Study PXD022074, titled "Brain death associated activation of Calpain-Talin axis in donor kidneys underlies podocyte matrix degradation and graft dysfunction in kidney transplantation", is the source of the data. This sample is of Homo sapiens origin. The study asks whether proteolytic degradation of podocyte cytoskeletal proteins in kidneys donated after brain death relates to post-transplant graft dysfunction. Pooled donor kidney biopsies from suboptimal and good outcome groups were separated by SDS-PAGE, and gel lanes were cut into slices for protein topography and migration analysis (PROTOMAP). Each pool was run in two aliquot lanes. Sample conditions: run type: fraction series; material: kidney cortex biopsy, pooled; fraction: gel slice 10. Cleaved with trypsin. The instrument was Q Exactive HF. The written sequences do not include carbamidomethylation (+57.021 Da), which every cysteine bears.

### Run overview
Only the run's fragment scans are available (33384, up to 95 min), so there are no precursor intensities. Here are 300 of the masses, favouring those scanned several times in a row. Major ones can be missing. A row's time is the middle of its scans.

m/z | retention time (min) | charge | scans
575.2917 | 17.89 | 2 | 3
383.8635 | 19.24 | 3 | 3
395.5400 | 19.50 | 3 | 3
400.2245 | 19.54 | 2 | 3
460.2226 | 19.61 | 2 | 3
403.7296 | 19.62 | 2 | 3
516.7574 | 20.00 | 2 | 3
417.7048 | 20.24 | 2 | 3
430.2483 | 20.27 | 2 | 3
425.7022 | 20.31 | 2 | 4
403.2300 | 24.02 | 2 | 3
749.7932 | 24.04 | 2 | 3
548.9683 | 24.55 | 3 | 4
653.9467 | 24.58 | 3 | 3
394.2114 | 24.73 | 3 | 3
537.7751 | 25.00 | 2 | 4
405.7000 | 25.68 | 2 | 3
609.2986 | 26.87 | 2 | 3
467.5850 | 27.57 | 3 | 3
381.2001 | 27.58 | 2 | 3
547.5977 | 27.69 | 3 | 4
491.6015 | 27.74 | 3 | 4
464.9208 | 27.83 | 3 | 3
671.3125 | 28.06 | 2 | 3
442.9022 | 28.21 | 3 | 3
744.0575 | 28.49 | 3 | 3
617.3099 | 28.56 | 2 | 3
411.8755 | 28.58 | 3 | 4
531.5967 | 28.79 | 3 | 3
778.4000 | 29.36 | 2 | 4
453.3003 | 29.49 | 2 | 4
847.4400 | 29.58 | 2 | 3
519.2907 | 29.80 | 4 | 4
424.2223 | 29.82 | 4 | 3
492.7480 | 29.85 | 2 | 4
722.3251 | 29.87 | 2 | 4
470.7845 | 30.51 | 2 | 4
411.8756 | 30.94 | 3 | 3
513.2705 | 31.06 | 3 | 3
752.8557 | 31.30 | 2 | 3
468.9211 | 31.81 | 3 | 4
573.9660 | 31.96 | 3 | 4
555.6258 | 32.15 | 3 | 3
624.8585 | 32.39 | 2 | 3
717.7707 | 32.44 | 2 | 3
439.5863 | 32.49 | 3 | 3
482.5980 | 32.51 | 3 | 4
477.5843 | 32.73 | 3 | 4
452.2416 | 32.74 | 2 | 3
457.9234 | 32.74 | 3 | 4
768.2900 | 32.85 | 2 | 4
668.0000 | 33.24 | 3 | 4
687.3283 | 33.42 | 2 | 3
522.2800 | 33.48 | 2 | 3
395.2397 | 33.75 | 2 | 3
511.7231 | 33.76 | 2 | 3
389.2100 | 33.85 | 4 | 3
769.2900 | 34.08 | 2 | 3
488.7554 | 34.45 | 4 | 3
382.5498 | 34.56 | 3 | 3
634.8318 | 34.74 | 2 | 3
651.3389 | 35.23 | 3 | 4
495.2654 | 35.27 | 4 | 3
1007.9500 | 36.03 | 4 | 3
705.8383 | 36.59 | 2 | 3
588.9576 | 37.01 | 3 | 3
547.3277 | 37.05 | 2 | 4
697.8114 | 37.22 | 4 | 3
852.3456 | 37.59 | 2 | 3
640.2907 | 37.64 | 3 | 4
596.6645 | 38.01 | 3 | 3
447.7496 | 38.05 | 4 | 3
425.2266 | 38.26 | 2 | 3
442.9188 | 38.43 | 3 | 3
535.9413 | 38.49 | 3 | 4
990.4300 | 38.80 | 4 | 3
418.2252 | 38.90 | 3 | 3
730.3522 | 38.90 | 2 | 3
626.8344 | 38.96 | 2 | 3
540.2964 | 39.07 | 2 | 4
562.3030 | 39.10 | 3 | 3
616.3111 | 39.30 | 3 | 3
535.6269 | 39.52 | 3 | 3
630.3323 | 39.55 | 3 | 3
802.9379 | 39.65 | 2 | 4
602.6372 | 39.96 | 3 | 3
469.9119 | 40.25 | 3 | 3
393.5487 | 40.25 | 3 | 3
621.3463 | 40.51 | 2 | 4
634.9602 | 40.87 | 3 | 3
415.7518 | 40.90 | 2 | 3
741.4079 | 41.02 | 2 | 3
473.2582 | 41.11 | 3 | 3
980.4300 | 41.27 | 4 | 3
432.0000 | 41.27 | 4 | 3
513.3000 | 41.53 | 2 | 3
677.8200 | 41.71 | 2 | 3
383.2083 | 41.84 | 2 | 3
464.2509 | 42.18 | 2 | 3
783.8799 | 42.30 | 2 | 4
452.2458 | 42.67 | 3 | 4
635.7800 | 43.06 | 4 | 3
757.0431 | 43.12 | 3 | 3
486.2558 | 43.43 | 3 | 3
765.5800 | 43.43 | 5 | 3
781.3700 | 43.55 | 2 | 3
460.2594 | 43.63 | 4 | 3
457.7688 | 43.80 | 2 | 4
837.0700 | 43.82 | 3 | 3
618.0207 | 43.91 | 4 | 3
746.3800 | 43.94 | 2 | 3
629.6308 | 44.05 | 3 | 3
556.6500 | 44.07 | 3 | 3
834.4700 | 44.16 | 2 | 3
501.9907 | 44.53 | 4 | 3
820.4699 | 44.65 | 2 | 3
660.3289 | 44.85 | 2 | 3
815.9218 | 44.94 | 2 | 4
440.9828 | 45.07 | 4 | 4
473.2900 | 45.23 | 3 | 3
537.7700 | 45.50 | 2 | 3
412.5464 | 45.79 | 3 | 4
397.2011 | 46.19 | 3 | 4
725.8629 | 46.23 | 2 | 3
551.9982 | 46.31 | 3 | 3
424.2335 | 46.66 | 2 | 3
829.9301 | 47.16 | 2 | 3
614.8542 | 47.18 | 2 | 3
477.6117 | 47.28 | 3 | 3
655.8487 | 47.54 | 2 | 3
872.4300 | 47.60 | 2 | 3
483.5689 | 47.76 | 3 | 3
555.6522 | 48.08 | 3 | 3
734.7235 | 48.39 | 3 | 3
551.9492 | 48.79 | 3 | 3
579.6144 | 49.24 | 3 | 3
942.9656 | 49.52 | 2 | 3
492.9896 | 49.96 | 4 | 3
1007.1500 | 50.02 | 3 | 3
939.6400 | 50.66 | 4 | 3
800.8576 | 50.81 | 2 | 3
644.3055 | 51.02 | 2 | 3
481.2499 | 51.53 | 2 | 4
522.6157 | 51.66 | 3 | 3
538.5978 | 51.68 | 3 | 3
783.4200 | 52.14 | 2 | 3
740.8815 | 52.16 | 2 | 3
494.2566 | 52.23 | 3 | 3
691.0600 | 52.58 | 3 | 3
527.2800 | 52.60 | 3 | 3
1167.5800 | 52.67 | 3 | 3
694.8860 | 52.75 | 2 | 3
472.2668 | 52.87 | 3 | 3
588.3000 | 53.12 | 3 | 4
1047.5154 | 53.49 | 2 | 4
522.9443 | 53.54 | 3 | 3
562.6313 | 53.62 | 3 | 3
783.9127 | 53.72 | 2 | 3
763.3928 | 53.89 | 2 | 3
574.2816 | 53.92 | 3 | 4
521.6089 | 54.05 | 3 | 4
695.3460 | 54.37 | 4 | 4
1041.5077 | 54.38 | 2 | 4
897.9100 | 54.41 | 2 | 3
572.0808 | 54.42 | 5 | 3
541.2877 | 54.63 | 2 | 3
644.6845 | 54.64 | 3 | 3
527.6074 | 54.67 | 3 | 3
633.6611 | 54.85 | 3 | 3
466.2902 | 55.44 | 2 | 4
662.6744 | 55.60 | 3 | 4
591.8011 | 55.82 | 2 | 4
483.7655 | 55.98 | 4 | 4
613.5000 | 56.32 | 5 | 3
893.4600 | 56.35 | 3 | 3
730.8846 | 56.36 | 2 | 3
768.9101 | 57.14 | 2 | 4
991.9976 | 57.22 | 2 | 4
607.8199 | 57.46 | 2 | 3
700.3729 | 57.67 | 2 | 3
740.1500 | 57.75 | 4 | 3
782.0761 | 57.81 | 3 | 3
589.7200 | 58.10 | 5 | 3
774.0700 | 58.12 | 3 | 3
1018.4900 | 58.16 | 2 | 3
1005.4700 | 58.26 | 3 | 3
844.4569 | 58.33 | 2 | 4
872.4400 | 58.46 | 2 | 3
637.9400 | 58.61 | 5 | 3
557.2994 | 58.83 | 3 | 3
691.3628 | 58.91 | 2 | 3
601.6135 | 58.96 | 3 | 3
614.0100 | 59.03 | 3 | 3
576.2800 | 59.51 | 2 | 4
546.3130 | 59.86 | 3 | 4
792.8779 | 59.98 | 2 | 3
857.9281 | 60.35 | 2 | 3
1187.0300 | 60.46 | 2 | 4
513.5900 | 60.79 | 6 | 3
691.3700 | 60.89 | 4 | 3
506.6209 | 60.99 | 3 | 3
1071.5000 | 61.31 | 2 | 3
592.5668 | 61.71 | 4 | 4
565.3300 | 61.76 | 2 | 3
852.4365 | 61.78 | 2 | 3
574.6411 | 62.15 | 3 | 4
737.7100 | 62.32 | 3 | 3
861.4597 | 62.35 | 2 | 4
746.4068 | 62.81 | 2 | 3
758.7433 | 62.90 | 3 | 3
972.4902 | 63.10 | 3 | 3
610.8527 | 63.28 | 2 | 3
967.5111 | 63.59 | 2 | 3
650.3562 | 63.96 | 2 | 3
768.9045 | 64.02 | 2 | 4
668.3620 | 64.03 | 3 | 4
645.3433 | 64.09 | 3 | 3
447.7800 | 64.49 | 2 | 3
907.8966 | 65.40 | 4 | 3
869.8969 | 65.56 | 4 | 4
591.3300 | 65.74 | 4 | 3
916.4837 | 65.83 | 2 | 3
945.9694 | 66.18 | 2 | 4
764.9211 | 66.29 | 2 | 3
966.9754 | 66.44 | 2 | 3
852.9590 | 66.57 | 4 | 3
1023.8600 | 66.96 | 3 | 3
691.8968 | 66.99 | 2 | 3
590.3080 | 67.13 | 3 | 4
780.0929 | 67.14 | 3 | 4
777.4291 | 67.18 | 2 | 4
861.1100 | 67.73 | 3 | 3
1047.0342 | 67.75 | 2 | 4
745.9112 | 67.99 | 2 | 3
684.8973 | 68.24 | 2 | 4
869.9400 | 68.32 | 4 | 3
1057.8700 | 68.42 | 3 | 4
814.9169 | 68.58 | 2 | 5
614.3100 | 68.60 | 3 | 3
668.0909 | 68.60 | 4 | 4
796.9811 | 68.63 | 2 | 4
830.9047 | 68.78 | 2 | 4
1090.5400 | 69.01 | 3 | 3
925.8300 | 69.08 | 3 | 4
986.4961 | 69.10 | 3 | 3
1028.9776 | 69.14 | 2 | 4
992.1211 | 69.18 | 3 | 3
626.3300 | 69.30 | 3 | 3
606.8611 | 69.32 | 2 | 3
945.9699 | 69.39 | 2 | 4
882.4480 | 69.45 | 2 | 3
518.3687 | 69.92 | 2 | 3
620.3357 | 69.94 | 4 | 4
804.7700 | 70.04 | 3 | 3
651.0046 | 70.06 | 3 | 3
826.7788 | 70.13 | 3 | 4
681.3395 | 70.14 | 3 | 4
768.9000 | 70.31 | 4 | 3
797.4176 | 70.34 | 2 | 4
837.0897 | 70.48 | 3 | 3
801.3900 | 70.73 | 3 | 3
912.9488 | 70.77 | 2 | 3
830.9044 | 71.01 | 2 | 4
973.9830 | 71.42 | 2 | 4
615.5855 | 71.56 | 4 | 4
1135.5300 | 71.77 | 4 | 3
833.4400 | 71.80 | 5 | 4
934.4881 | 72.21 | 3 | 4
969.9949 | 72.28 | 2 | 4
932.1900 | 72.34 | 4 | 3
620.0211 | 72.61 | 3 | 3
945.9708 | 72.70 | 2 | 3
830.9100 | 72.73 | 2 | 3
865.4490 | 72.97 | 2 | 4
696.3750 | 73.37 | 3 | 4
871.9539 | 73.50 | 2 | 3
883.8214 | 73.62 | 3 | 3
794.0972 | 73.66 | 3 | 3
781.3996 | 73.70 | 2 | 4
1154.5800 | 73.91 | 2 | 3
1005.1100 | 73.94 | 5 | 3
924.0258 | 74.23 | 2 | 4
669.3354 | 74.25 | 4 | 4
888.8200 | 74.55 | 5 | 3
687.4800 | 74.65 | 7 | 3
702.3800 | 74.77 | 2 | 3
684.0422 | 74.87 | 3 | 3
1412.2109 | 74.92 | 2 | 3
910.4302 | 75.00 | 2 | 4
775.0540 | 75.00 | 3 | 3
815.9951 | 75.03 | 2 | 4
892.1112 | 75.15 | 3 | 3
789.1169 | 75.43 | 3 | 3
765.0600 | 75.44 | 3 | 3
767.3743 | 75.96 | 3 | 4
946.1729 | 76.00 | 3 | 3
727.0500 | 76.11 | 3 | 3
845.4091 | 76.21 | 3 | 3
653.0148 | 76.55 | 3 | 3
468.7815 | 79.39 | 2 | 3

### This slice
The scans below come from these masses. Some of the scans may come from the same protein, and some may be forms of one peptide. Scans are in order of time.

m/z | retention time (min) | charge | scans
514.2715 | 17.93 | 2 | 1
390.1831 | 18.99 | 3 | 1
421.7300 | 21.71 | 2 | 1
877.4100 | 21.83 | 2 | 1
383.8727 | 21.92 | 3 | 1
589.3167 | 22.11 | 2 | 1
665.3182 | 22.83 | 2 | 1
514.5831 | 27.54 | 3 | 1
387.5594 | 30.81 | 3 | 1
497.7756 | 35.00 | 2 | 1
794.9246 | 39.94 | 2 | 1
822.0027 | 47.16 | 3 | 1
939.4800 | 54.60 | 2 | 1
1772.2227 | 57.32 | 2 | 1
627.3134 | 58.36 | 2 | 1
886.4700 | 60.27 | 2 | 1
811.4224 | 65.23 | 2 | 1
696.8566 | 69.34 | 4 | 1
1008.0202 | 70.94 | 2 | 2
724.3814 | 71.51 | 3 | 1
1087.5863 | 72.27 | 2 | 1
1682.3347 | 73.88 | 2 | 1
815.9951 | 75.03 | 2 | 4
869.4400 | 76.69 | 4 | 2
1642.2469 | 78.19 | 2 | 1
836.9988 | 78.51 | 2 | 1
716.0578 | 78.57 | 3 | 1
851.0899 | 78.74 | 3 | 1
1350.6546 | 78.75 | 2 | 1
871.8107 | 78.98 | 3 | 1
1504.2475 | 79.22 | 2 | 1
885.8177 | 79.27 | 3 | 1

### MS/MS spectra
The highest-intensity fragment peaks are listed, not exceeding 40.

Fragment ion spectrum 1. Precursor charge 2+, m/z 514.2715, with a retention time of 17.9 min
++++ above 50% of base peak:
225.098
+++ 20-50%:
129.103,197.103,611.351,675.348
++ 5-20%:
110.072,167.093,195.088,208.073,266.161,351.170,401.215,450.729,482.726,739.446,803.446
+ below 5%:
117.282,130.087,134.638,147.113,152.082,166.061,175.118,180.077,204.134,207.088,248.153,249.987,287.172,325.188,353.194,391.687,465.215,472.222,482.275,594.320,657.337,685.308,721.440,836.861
Possible identities:
#1 SHKPLNM[Oxidation]GK [confident, 99%]
Source protein: Complement C4-A (C4A, P0C0L4) (or a close relative)
Peaks accounted for: 110.07 [imm(H)] | 129.10 [y1-H2O] | 130.09 [y1-NH3] | 147.11 [y1] | 197.10 [a2] | 204.13 [y2] | 207.09 [b2-H2O] | 225.10 [b2] | 266.16 [internal HK] | 287.17 [y3-CH4SO] | 325.19 [internal PLN] | 351.17 [y3] | 353.19 [b3] | 401.22 [y4-CH4SO] | 465.22 [y4] | 472.22 [internal PLNM[Oxidation]] | 482.28 [precursor-CH4SO^2] | 611.35 [y6-CH4SO] | 675.35 [y6] | 739.45 [y7-CH4SO] | 803.45 [y7]

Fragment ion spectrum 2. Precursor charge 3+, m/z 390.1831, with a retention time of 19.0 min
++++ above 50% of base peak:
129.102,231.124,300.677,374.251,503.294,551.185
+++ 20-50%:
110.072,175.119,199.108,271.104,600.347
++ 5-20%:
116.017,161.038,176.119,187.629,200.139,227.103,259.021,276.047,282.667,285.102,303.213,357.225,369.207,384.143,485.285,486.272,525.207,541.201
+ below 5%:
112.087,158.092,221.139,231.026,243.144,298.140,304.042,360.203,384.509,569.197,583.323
Possible identities:
#1 MMMQSGEAKR [probable, 90%]
Source protein: ADP/ATP translocase 4 (SLC25A31, Q9H0C2)
Peaks accounted for: 112.09 [imm(R-NH3)] | 158.09 [y1-NH3] | 175.12 [y1] | 187.63 [y3^2] | 243.14 [y4-H2O^2] | 303.21 [y2] | 357.23 [y3-NH3] | 374.25 [y3] | 384.51 [precursor-NH3^3] | 485.29 [y4-H2O] | 486.27 [y4-NH3] | 503.29 [y4]

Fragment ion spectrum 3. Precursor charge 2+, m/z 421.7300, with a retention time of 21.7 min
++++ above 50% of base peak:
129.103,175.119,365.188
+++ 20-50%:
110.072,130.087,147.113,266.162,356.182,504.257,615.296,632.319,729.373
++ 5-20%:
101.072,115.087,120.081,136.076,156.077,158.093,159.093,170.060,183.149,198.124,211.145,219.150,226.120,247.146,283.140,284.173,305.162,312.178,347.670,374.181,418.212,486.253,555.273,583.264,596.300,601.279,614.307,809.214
Possible identities:
#1 LPQGYHK [probable, 95%]
Source protein: Protein FAM151A (FAM151A, Q8WW52)
Peaks accounted for: 101.07 [imm(Q)] | 110.07 [imm(H)] | 129.10 [y1-H2O] | 130.09 [y1-NH3] | 136.08 [imm(Y)] | 147.11 [y1] | 183.15 [a2] | 198.12 [internal PQ-CO] | 211.15 [b2] | 226.12 [internal PQ] | 266.16 [y2-H2O] | 283.14 [internal PQG] | 284.17 [y2] | 365.19 [y6^2] | 504.26 [y4] | 583.26 [internal PQGYH] | 615.30 [y5-NH3] | 632.32 [y5] | 729.37 [y6]

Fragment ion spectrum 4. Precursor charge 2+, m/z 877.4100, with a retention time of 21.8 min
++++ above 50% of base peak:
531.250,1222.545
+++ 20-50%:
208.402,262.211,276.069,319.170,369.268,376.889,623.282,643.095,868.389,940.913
Possible identities:
#1 GRTTDGSLQNTSSEGSR isolated at M+1 [possible, 60%]
Source protein: Isoform 1 of Fragile X messenger ribonucleoprotein 1 (FMR1, Q06787-2), if the peptide is right
Peaks accounted for: 319.17 [y3] | 531.25 [b5] | 868.39 [precursor-NH3^2] | 1222.55 [y12]

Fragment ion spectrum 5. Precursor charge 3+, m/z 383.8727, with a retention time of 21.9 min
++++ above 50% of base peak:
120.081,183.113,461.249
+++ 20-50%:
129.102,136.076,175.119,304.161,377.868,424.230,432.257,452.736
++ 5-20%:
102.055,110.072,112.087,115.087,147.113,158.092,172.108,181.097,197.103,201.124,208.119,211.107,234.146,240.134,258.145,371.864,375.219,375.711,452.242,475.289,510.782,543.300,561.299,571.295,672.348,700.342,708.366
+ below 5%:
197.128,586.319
Possible identities:
#1 EVGRFEKER [confident, 99%]
Source protein: Sorting nexin-2 (SNX2, O60749)
Peaks accounted for: 102.06 [a1] | 112.09 [imm(R-NH3)] | 120.08 [imm(F)] | 158.09 [y1-NH3] | 175.12 [y1] | 201.12 [a2] | 208.12 [y3-NH3^2] | 211.11 [b2-H2O] | 258.15 [a3] | 304.16 [y2] | 377.87 [precursor-H2O^3] | 424.23 [b4-H2O] | 432.26 [y3] | 452.24 [y7-H2O^2] | 452.74 [y7-NH3^2] | 461.25 [y7^2] | 510.78 [y8^2] | 561.30 [y4] | 571.30 [b5-H2O] | 700.34 [b6-H2O] | 708.37 [y5]

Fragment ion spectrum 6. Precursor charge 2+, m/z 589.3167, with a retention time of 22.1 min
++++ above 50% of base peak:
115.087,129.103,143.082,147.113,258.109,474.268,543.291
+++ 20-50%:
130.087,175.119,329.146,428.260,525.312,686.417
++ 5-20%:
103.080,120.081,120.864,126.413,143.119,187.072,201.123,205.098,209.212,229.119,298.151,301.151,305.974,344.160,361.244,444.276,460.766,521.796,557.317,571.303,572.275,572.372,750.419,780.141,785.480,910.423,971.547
Possible identities:
#1 AADAVNKM[Oxidation]TIK [confident, 99%]
Source protein: Sorting nexin-2 (SNX2, O60749)
Peaks accounted for: 115.09 [a2] | 129.10 [y1-H2O] | 130.09 [y1-NH3] | 143.08 [b2] | 147.11 [y1] | 258.11 [b3] | 301.15 [a4] | 329.15 [b4] | 361.24 [y3] | 460.77 [y8^2] | 557.32 [precursor-CH4SO^2] | 686.42 [y6-CH4SO] | 750.42 [y6] | 971.55 [y9-CH4SO]

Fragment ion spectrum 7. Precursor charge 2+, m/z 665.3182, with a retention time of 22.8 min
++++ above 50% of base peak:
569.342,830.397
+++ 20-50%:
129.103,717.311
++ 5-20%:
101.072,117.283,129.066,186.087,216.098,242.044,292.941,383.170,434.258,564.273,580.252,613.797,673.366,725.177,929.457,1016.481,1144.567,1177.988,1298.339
Possible identities:
#1 GQQSVLHCSGTR [confident, 99%]
Source protein: Kinesin-like protein KIF12 (KIF12, Q96FN5)
Peaks accounted for: 101.07 [imm(Q)] | 186.09 [b2] | 216.10 [internal QS] | 383.17 [b4-H2O] | 564.27 [y10-NH3^2] | 580.25 [y5] | 717.31 [y6] | 830.40 [y7] | 929.46 [y8] | 1144.57 [y10]

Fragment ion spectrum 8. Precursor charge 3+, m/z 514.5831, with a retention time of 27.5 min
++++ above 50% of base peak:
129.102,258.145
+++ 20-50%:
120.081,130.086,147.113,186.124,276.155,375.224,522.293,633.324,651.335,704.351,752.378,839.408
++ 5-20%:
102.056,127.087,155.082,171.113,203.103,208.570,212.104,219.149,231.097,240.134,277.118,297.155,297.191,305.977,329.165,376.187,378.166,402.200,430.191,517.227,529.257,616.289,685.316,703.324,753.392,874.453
Possible identities:
#1 VGKEDSSSTEFVEK [confident, 99%]
Source protein: Sorting nexin-2 (SNX2, O60749)
Peaks accounted for: 102.06 [imm(E)] | 120.08 [imm(F)] | 129.10 [a2] | 130.09 [y1-NH3] | 147.11 [y1] | 186.12 [internal GK] | 203.10 [internal TE-CO] | 231.10 [internal TE] | 258.15 [y2-H2O] | 276.16 [y2] | 277.12 [internal EF] | 375.22 [y3] | 376.19 [internal EFV] | 378.17 [internal TEF] | 430.19 [internal GKED] | 522.29 [y4] | 529.26 [b5] | 616.29 [b6] | 633.32 [y5-H2O] | 651.34 [y5] | 685.32 [b7-H2O] | 703.32 [b7] | 752.38 [y6] | 839.41 [y7]

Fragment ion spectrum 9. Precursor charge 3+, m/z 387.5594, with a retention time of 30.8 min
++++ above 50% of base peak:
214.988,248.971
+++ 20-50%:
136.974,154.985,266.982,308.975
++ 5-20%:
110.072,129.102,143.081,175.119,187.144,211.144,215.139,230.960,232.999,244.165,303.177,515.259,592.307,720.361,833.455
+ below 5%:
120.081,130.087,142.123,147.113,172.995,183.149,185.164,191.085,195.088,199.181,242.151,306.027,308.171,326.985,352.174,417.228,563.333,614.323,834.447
Possible identities:
#1 ITLLQSSKDR [probable, 90%]
Source protein: CBP80/20-dependent translation initiation factor (CTIF, O43310)
Peaks accounted for: 175.12 [y1] | 187.14 [a2] | 215.14 [b2] | 352.17 [y6-NH3^2] | 417.23 [y7^2] | 592.31 [y5] | 720.36 [y6] | 833.46 [y7]

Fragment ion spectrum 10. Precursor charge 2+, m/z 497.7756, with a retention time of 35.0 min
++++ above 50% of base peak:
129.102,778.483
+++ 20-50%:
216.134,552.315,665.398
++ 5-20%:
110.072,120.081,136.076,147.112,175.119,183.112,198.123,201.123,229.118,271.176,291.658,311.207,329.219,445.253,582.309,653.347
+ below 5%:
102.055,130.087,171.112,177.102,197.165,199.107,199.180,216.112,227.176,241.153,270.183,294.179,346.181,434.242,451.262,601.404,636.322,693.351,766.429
Possible identities:
#1 DLLAHVGRN [confident, 99%]
Source protein: Protein FAM151A (FAM151A, Q8WW52)
Peaks accounted for: 110.07 [imm(H)] | 201.12 [a2] | 229.12 [b2] | 291.66 [y5^2] | 346.18 [y3] | 445.25 [y4] | 582.31 [y5] | 636.32 [y6-NH3] | 653.35 [y6] | 766.43 [y7]

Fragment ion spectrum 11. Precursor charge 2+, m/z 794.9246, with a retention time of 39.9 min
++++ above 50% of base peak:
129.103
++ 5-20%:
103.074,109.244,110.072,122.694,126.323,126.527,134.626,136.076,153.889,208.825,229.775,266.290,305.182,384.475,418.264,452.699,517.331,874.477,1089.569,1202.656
Possible identities:
#1 EEKLSQDEIVLGTK [probable, 90%]
Source protein: Kinesin light chain 2 (KLC2, Q9H0B6)
Peaks accounted for: 129.10 [y1-H2O] | 305.18 [y3] | 418.26 [y4] | 517.33 [y5] | 874.48 [y8] | 1089.57 [y10] | 1202.66 [y11]

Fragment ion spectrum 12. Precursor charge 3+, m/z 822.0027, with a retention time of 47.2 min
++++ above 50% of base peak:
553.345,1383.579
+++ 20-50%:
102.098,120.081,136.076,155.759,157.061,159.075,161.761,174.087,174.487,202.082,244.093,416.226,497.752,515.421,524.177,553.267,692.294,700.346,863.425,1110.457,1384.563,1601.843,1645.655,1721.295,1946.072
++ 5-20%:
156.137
Possible identities:
#1 NSADGLNM[Oxidation]FDGTDSCYFHSGPR [probable, 90%]
Source protein: 1,4-alpha-glucan-branching enzyme (GBE1, Q04446)
Peaks accounted for: 120.08 [imm(F)] | 136.08 [imm(Y)] | 159.08 [internal SA] | 174.09 [a2] | 202.08 [b2] | 244.09 [internal ADG] | 416.23 [y4] | 692.29 [y12^2] | 700.35 [y6] | 863.43 [y7] | 1110.46 [y9] | 1383.58 [y12] | 1645.66 [y14]

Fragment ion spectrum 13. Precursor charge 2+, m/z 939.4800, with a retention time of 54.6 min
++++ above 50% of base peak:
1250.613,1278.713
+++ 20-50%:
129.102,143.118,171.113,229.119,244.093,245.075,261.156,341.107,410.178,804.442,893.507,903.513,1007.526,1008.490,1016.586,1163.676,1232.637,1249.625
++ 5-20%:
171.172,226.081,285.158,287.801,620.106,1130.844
Possible identities:
#1 ENDQLDFIVETEGLKK [probable, 90%]
Source protein: Tripartite motif-containing protein 2 (TRIM2, Q9C040)
Peaks accounted for: 129.10 [y1-H2O] | 226.08 [b2-H2O] | 244.09 [b2] | 341.11 [b3-H2O] | 804.44 [y7] | 903.51 [y8] | 1016.59 [y9] | 1163.68 [y10] | 1278.71 [y11]

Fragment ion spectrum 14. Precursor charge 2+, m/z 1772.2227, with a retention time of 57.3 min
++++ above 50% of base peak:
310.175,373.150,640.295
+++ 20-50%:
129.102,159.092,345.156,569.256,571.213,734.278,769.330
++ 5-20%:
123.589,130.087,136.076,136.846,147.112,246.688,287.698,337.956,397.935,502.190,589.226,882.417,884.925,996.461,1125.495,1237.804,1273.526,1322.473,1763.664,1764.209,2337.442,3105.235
Possible identities:
#1 [Acetyl]-SGWESYYKTEGDEEAEEEQEENLEASGDYK [probable, 90%]
Source protein: X-ray repair cross-complementing protein 6 (XRCC6, P12956)
Peaks accounted for: 129.10 [y1-H2O] | 130.09 [y1-NH3] | 136.08 [imm(Y)] | 147.11 [y1] | 159.09 [imm(W)] | 310.18 [y2] | 345.16 [a3] | 373.15 [b3] | 502.19 [b4] | 569.26 [y5] | 571.21 [b5-H2O] | 589.23 [b5] | 640.30 [y6] | 734.28 [b6-H2O] | 769.33 [y7] | 882.42 [y8] | 996.46 [y9] | 1125.50 [y10] | 1273.53 [b10]

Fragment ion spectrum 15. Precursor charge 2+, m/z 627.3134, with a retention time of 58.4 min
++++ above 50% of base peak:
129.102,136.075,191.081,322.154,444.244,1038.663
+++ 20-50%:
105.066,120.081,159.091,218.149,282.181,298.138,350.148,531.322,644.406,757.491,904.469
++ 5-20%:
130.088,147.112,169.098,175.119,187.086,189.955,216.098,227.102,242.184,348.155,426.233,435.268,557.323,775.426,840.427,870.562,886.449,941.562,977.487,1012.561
Possible identities:
#1 YWEAFLPEAK [confident, 99%]
Source protein: Sorting nexin-2 (SNX2, O60749) (or a close relative)
Peaks accounted for: 120.08 [imm(F)] | 129.10 [y1-H2O] | 130.09 [y1-NH3] | 136.08 [imm(Y)] | 147.11 [y1] | 159.09 [imm(W)] | 218.15 [y2] | 227.10 [internal PE] | 298.14 [internal PEA] | 322.15 [a2] | 348.16 [internal EAF] | 350.15 [b2] | 426.23 [y4-H2O] | 444.24 [y4] | 557.32 [y5] | 775.43 [y7] | 886.45 [y8-H2O] | 904.47 [y8]
Probable co-eluting peptide: SQPAILLLTAAR, charge 2, m/z 627.38; its peaks: 175.12 [y1] | 216.10 [b2] | 531.32 [y5] | 644.41 [y6] | 757.49 [y7] | 1038.66 [y10]

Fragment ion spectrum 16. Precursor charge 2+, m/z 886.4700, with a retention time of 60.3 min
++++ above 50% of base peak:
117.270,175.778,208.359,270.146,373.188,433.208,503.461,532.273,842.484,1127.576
Possible identities:
#1 [Acetyl]-NIYVLQELDNPGAKR [unlikely, 35%]
Source protein: X-ray repair cross-complementing protein 6 (XRCC6, P12956), if the peptide is right
Peaks accounted for: 270.15 [b2] | 433.21 [b3] | 532.27 [b4] | 1127.58 [y10]

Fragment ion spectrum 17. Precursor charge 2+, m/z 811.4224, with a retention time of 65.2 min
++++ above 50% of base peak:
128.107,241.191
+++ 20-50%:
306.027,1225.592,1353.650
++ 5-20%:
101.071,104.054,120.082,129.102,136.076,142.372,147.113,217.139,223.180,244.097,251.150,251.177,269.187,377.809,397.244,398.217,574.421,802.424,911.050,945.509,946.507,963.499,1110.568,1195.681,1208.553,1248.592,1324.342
Possible identities:
#1 [Acetyl]-LLQDFFNGRDLNK [possible, 60%]
Source protein: Heat shock 70 kDa protein 1A (HSPA1A, P0DMV8), if the peptide is right
Peaks accounted for: 101.07 [imm(Q)] | 120.08 [imm(F)] | 128.11 [a1] | 129.10 [y1-H2O] | 147.11 [y1] | 241.19 [a2] | 251.18 [b2-H2O] | 269.19 [b2] | 397.24 [b3] | 802.42 [precursor-H2O^2] | 963.50 [y8] | 1110.57 [y9] | 1208.55 [y10-NH3] | 1225.59 [y10] | 1248.59 [b10] | 1353.65 [y11]

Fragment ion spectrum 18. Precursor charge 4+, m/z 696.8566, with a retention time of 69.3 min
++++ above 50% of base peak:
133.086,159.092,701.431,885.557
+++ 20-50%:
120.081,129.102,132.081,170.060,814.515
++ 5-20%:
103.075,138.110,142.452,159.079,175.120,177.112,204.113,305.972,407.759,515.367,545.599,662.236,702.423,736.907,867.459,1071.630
Possible identities:
#1 WCTDVFDKFISADQSVALGELVKR [probable, 90%]
Source protein: Heat shock 70 kDa protein 12A (HSPA12A, O43301)
Peaks accounted for: 120.08 [imm(F)] | 159.09 [imm(W)] | 175.12 [y1] | 407.76 [y7^2] | 515.37 [y4] | 701.43 [y6] | 736.91 [y14^2] | 814.52 [y7] | 885.56 [y8]

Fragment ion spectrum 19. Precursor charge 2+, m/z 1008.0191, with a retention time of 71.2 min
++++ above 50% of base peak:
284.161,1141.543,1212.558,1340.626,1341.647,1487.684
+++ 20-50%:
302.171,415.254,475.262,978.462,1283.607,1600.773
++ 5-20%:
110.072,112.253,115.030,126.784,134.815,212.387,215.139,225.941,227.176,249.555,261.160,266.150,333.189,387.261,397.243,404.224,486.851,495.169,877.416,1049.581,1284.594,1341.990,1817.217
Possible identities:
#1 ISTILFGAAYTCLEAATGR [confident, 99%]
Source protein: Aminopeptidase B (RNPEP, Q9H4A4)
Peaks accounted for: 215.14 [internal TI] | 227.18 [internal IL] | 261.16 [internal LF] | 284.16 [b3-H2O] | 302.17 [b3] | 333.19 [y3] | 387.26 [a4] | 397.24 [b4-H2O] | 404.22 [y4] | 415.25 [b4] | 475.26 [y5] | 877.42 [y8] | 978.46 [y9] | 1141.54 [y10] | 1212.56 [y11] | 1283.61 [y12] | 1340.63 [y13] | 1487.68 [y14] | 1600.77 [y15]

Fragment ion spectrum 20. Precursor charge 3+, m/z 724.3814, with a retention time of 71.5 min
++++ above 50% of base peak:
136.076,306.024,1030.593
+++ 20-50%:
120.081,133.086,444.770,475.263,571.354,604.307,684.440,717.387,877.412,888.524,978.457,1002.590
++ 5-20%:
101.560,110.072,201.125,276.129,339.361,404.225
Against scan 19, this peptide measures about 156.10 Da heavier. Shared peaks include scan 19's y4, y5, y8 and y9. Moved by the same mass: that scan's b4 to 571.35 (b5 here).
Possible identities:
#1 RISTILFGAAYTCLEAATGR [confident, 99%]
Source protein: Aminopeptidase B (RNPEP, Q9H4A4)
Peaks accounted for: 120.08 [imm(F)] | 136.08 [imm(Y)] | 404.23 [y4] | 444.77 [b8^2] | 475.26 [y5] | 571.35 [b5] | 604.31 [y6] | 684.44 [b6] | 717.39 [y7] | 877.41 [y8] | 888.52 [b8] | 978.46 [y9] | 1030.59 [b10]

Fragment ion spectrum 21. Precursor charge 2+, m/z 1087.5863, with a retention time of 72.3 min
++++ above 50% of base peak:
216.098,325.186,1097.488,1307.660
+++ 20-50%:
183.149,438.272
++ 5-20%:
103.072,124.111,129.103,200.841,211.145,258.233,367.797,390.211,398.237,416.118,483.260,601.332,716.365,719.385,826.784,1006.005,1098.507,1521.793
Possible identities:
#1 TNPLNITLPFSFIDYYKK [probable, 90%]
Source protein: Heat shock 70 kDa protein 12A (HSPA12A, O43301)
Peaks accounted for: 129.10 [y1-H2O] | 216.10 [b2] | 325.19 [internal NPL] | 438.27 [y3] | 601.33 [y4] | 716.37 [y5] | 1006.01 [b17-NH3^2] | 1307.66 [y10] | 1521.79 [y12]

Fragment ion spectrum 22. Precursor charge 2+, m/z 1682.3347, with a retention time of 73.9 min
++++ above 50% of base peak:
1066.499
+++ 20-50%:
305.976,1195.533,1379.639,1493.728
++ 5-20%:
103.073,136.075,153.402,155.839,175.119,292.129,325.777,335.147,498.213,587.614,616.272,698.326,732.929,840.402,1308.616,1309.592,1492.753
Possible identities:
#1 QAAYQAGLASPENSEQLIIALEPEAASIYCR [probable, 90%]
Source protein: Heat shock 70 kDa protein 12A (HSPA12A, O43301)
Peaks accounted for: 136.08 [imm(Y)] | 175.12 [y1] | 292.13 [internal YQ] | 335.15 [y2] | 498.21 [y3] | 616.27 [b6-NH3] | 698.33 [y5] | 840.40 [y7] | 1066.50 [y9] | 1195.53 [y10] | 1308.62 [y11] | 1379.64 [y12] | 1492.75 [y13]

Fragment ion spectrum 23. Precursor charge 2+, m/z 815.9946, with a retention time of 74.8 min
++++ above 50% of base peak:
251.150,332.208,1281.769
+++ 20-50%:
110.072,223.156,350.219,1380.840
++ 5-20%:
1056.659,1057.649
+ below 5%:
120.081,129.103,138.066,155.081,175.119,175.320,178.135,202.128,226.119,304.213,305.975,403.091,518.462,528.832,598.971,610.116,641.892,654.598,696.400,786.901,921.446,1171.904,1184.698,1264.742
Possible identities:
#1 HLVPGAPFLLQALVR [probable, 90%]
Source protein: Complement C4-A (C4A, P0C0L4) (or a close relative)
Peaks accounted for: 110.07 [imm(H)] | 120.08 [imm(F)] | 155.08 [internal PG] | 175.12 [y1] | 223.16 [a2] | 226.12 [internal PGA] | 251.15 [b2] | 332.21 [b3-H2O] | 350.22 [b3] | 528.83 [y9^2] | 1056.66 [y9] | 1264.74 [y12-NH3] | 1281.77 [y12] | 1380.84 [y13]

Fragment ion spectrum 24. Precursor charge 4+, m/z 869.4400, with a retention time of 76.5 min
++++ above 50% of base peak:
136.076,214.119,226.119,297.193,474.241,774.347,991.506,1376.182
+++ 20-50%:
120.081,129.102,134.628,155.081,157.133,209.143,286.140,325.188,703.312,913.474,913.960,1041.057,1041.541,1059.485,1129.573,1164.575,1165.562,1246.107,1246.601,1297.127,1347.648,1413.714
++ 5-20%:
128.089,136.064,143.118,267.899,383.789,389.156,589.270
Possible identities:
#1 AAAIGIDLGTTYSCVGVFQHGKVEIIANDQGNR [probable, 90%]
Source protein: Heat shock 70 kDa protein 1A (HSPA1A, P0DMV8)
Peaks accounted for: 120.08 [imm(F)] | 136.08 [imm(Y)] | 214.12 [b3] | 286.14 [internal GID] | 474.24 [y4] | 589.27 [y5] | 703.31 [y6] | 774.35 [y7] | 913.47 [y16^2] | 991.51 [y18^2] | 1041.06 [y19^2] | 1129.57 [y10] | 1164.58 [y21^2] | 1246.11 [y22^2] | 1246.60 [y22^2 M+1]

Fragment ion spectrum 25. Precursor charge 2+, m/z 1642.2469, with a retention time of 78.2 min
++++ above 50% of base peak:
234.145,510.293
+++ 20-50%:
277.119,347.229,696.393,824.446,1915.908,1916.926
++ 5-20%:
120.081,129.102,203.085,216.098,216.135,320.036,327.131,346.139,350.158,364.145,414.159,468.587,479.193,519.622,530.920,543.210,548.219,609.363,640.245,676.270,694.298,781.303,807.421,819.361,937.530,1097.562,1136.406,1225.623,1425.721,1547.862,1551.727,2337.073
Possible identities:
#1 AMFESQSEDELTPFDMSIQCIQSVYISK [confident, 99%]
Source protein: X-ray repair cross-complementing protein 6 (XRCC6, P12956)
Peaks accounted for: 120.08 [imm(F)] | 129.10 [y1-H2O] | 203.09 [b2] | 216.10 [internal SQ] | 216.14 [y2-H2O] | 234.15 [y2] | 277.12 [internal FE] | 347.23 [y3] | 350.16 [b3] | 479.19 [b4] | 510.29 [y4] | 548.22 [b5-H2O] | 609.36 [y5] | 676.27 [b6-H2O] | 694.30 [b6] | 696.39 [y6] | 807.42 [y7-NH3] | 824.45 [y7] | 937.53 [y8] | 1097.56 [y9] | 1136.41 [b10-H2O] | 1225.62 [y10] | 1425.72 [y12] | 1915.91 [y16]

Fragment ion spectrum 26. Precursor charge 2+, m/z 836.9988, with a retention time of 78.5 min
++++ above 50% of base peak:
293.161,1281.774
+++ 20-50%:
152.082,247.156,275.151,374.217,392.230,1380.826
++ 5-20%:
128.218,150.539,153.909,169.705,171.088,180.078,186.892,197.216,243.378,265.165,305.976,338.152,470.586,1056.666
Possible identities:
#1 [Acetyl]-HLVPGAPFLLQALVR [unlikely, 30%]
Source protein: Complement C4-A (C4A, P0C0L4) (or a close relative), if the peptide is right
Peaks accounted for: 152.08 [a1] | 180.08 [b1] | 265.17 [a2] | 275.15 [b2-H2O] | 293.16 [b2] | 374.22 [b3-H2O] | 392.23 [b3] | 1056.67 [y9] | 1281.77 [y12] | 1380.83 [y13]

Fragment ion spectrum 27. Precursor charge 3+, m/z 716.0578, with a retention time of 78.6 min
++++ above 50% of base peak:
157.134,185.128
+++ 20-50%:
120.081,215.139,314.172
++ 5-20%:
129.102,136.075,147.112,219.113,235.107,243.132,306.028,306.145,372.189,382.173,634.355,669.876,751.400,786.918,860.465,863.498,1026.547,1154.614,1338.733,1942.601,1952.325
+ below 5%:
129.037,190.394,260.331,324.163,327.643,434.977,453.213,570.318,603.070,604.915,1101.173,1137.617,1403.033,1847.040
Possible identities:
#1 ALEIFAYALQYFKEQALK [confident, 99%]
Source protein: Heat shock 70 kDa protein 12A (HSPA12A, O43301)
Peaks accounted for: 120.08 [imm(F)] | 129.10 [y1-H2O] | 136.08 [imm(Y)] | 147.11 [y1] | 157.13 [a2] | 185.13 [b2] | 215.14 [internal LE-CO] | 219.11 [internal FA] | 235.11 [internal AY] | 243.13 [internal LE] | 306.15 [internal AYA] | 314.17 [b3] | 382.17 [internal FAY] | 453.21 [internal FAYA] | 570.32 [y5-H2O] | 634.36 [y10^2] | 669.88 [y11^2] | 751.40 [y12^2] | 786.92 [y13^2] | 860.47 [y14^2] | 863.50 [y7] | 1026.55 [y8] | 1154.61 [y9] | 1338.73 [y11]

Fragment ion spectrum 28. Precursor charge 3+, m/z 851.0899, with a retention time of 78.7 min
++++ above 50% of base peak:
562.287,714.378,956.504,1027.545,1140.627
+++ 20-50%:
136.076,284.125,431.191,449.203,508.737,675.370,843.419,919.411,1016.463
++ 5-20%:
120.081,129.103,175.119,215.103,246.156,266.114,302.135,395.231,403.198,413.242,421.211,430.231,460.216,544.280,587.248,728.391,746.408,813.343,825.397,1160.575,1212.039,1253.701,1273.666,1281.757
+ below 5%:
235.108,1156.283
Possible identities:
#1 [Acetyl]-LGSLVDEFKELVYPPDYNPEGK [unlikely, 35%]
Source protein: X-ray repair cross-complementing protein 6 (XRCC6, P12956), if the peptide is right
Peaks accounted for: 120.08 [imm(F)] | 129.10 [y1-H2O] | 136.08 [imm(Y)] | 266.11 [internal PEG-H2O] | 284.13 [internal PEG] | 395.23 [b4-H2O] | 413.24 [b4] | 430.23 [y4] | 460.22 [y8^2] | 508.74 [y9^2] | 544.28 [y5] | 587.25 [internal PPDYN] | 919.41 [y8] | 1016.46 [y9] | 1160.58 [b10] | 1273.67 [b11]

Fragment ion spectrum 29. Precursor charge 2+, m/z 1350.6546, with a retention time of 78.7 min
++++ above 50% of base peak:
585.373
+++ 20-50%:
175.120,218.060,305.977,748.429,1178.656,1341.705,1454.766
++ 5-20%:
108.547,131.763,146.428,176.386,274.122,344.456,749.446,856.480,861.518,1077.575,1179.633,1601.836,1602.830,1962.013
Possible identities:
#1 GCLSSSFSCLFLYTSELYPTVIR [confident, 99%]
Source protein: Organic anion transporter 3 (SLC22A8, Q8TCC7)
Peaks accounted for: 175.12 [y1] | 218.06 [b2] | 274.12 [internal CL] | 585.37 [y5] | 748.43 [y6] | 861.52 [y7] | 1077.58 [y9] | 1178.66 [y10] | 1341.71 [y11] | 1454.77 [y12] | 1601.84 [y13] | 1602.83 [y13 M+1] | 1962.01 [y16]

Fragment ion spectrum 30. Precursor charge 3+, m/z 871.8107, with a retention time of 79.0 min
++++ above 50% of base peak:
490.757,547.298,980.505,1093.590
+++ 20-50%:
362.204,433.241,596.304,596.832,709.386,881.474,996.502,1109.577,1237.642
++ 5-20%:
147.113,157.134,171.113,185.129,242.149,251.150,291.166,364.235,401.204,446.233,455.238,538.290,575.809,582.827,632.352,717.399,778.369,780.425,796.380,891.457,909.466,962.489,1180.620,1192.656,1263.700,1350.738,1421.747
Possible identities:
#1 LHLETDSLALVALGALDTALYAAGSK [confident, 99%]
Source protein: Complement C4-A (C4A, P0C0L4) (or a close relative)
Peaks accounted for: 147.11 [y1] | 157.13 [internal LA-CO] | 171.11 [internal VA] | 185.13 [internal LA] | 242.15 [internal ALG] | 251.15 [b2] | 291.17 [y3] | 362.20 [y4] | 364.24 [b3] | 401.20 [internal ALDT] | 433.24 [y5] | 446.23 [b8-H2O^2] | 455.24 [b8^2] | 490.76 [b9^2] | 538.29 [b10-H2O^2] | 547.30 [b10^2] | 596.30 [y6] | 596.83 [b11^2] | 632.35 [b12^2] | 709.39 [y7] | 717.40 [b14^2] | 778.37 [b7-H2O] | 780.43 [y8] | 796.38 [b7] | 881.47 [y9] | 891.46 [b8-H2O] | 909.47 [b8] | 962.49 [b9-H2O] | 980.51 [b9] | 996.50 [y10] | 1093.59 [b10] | 1109.58 [y11] | 1180.62 [y12] | 1192.66 [b11] | 1237.64 [y13] | 1263.70 [b12] | 1350.74 [y14]

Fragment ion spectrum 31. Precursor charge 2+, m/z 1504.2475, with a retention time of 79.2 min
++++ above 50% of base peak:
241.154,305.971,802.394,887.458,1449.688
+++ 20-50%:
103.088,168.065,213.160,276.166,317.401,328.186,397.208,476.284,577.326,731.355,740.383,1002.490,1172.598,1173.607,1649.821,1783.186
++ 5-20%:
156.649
Possible identities:
#1 [Delta:H(2)C(2)]-TLSSSTQASLEIDSLFEGIDFYTSITR [possible, 40%]
Source protein: Heat shock 70 kDa protein 1A (HSPA1A, P0DMV8), if the peptide is right
Peaks accounted for: 213.16 [a2] | 241.15 [b2] | 276.17 [y2] | 328.19 [b3] | 397.21 [b4-H2O] | 476.28 [y4] | 577.33 [y5] | 731.36 [b7] | 740.38 [y6] | 802.39 [b8] | 887.46 [y7] | 1002.49 [y8] | 1172.60 [y10] | 1173.61 [y10 M+1]

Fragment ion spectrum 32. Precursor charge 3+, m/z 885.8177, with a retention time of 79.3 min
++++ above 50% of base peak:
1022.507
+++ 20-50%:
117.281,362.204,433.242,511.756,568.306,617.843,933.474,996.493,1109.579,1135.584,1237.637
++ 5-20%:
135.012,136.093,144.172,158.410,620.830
Possible identities:
#1 [Acetyl]-LHLETDSLALVALGALDTALYAAGSK [unlikely, 35%]
Source protein: Complement C4-A (C4A, P0C0L4) (or a close relative), if the peptide is right
Peaks accounted for: 362.20 [y4] | 433.24 [y5] | 511.76 [b9^2] | 568.31 [b10^2] | 617.84 [b11^2] | 933.47 [b8-H2O] | 996.49 [y10] | 1022.51 [b9] | 1109.58 [y11] | 1135.58 [b10] | 1237.64 [y13]

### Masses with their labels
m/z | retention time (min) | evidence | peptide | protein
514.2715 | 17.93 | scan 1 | SHKPLNM[Oxidation]GK | C4A (or a close relative)
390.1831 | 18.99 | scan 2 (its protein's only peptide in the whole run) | MMMQSGEAKR | SLC25A31 (rests on one peptide)
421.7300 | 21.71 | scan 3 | LPQGYHK | FAM151A
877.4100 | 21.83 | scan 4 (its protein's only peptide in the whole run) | GRTTDGSLQNTSSEGSR isolated at M+1 (uncertain) | FMR1, if the peptide is right (rests on one peptide)
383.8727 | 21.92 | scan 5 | EVGRFEKER | SNX2
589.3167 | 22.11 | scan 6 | AADAVNKM[Oxidation]TIK | SNX2
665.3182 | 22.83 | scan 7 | GQQSVLHCSGTR | KIF12
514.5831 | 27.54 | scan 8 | VGKEDSSSTEFVEK | SNX2
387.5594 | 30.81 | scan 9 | ITLLQSSKDR | CTIF
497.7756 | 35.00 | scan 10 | DLLAHVGRN | FAM151A
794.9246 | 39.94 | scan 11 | EEKLSQDEIVLGTK | KLC2
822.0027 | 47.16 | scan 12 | NSADGLNM[Oxidation]FDGTDSCYFHSGPR | GBE1
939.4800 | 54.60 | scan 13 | ENDQLDFIVETEGLKK | TRIM2
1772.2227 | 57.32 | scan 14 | [Acetyl]-SGWESYYKTEGDEEAEEEQEENLEASGDYK | XRCC6
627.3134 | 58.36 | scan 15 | YWEAFLPEAK | SNX2 (or a close relative)
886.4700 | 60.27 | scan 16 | [Acetyl]-NIYVLQELDNPGAKR (only a guess) | XRCC6, if the peptide is right
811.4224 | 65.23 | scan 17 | [Acetyl]-LLQDFFNGRDLNK (uncertain) | HSPA1A, if the peptide is right
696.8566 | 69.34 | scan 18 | WCTDVFDKFISADQSVALGELVKR | HSPA12A
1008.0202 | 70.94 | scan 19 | ISTILFGAAYTCLEAATGR | RNPEP
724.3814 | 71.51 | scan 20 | RISTILFGAAYTCLEAATGR | RNPEP
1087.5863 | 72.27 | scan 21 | TNPLNITLPFSFIDYYKK | HSPA12A
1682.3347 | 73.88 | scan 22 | QAAYQAGLASPENSEQLIIALEPEAASIYCR | HSPA12A
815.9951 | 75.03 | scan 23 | HLVPGAPFLLQALVR | C4A (or a close relative)
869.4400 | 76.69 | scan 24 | AAAIGIDLGTTYSCVGVFQHGKVEIIANDQGNR | HSPA1A
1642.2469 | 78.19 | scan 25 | AMFESQSEDELTPFDMSIQCIQSVYISK | XRCC6
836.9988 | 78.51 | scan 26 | [Acetyl]-HLVPGAPFLLQALVR (only a guess) | C4A (or a close relative), if the peptide is right
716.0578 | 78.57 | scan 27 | ALEIFAYALQYFKEQALK | HSPA12A
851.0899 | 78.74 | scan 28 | [Acetyl]-LGSLVDEFKELVYPPDYNPEGK (only a guess) | XRCC6, if the peptide is right
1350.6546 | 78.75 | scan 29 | GCLSSSFSCLFLYTSELYPTVIR | SLC22A8
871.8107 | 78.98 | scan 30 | LHLETDSLALVALGALDTALYAAGSK | C4A (or a close relative)
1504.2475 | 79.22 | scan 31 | [Delta:H(2)C(2)]-TLSSSTQASLEIDSLFEGIDFYTSITR (only a guess) | HSPA1A, if the peptide is right
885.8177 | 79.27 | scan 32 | [Acetyl]-LHLETDSLALVALGALDTALYAAGSK (only a guess) | C4A (or a close relative), if the peptide is right

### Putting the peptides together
- Scans 1, 23 and 30: 3 peptides of Complement C4-A (C4A, P0C0L4). These scans cover residues 377-391 and 589-623 of its 1744 residues. Each could also come from a close relative. Scans 26 and 32 may belong here too.
- Scans 3 and 10: 2 peptides of Protein FAM151A (FAM151A, Q8WW52). These scans cover residues 570-585 of its 585 residues.
- Scans 5, 6, 8 and 15: 4 peptides of Sorting nexin-2 (SNX2, O60749). These scans cover residues 221-234, 288-298, 474-482 and 507-516 of its 519 residues. 1 of the peptides could also come from a close relative.
- Scans 14 and 25: 2 peptides of X-ray repair cross-complementing protein 6 (XRCC6, P12956). These scans cover residues 2-31 and 47-74 of its 609 residues. Scans 16 and 28 may belong here too.
- Scans 18, 21, 22 and 27: 4 peptides of Heat shock 70 kDa protein 12A (HSPA12A, O43301). These scans cover residues 165-182, 217-247, 398-415 and 563-586 of its 675 residues.
- Scans 19 and 20: 2 peptides of Aminopeptidase B (RNPEP, Q9H4A4). These scans cover residues 357-376 of its 650 residues.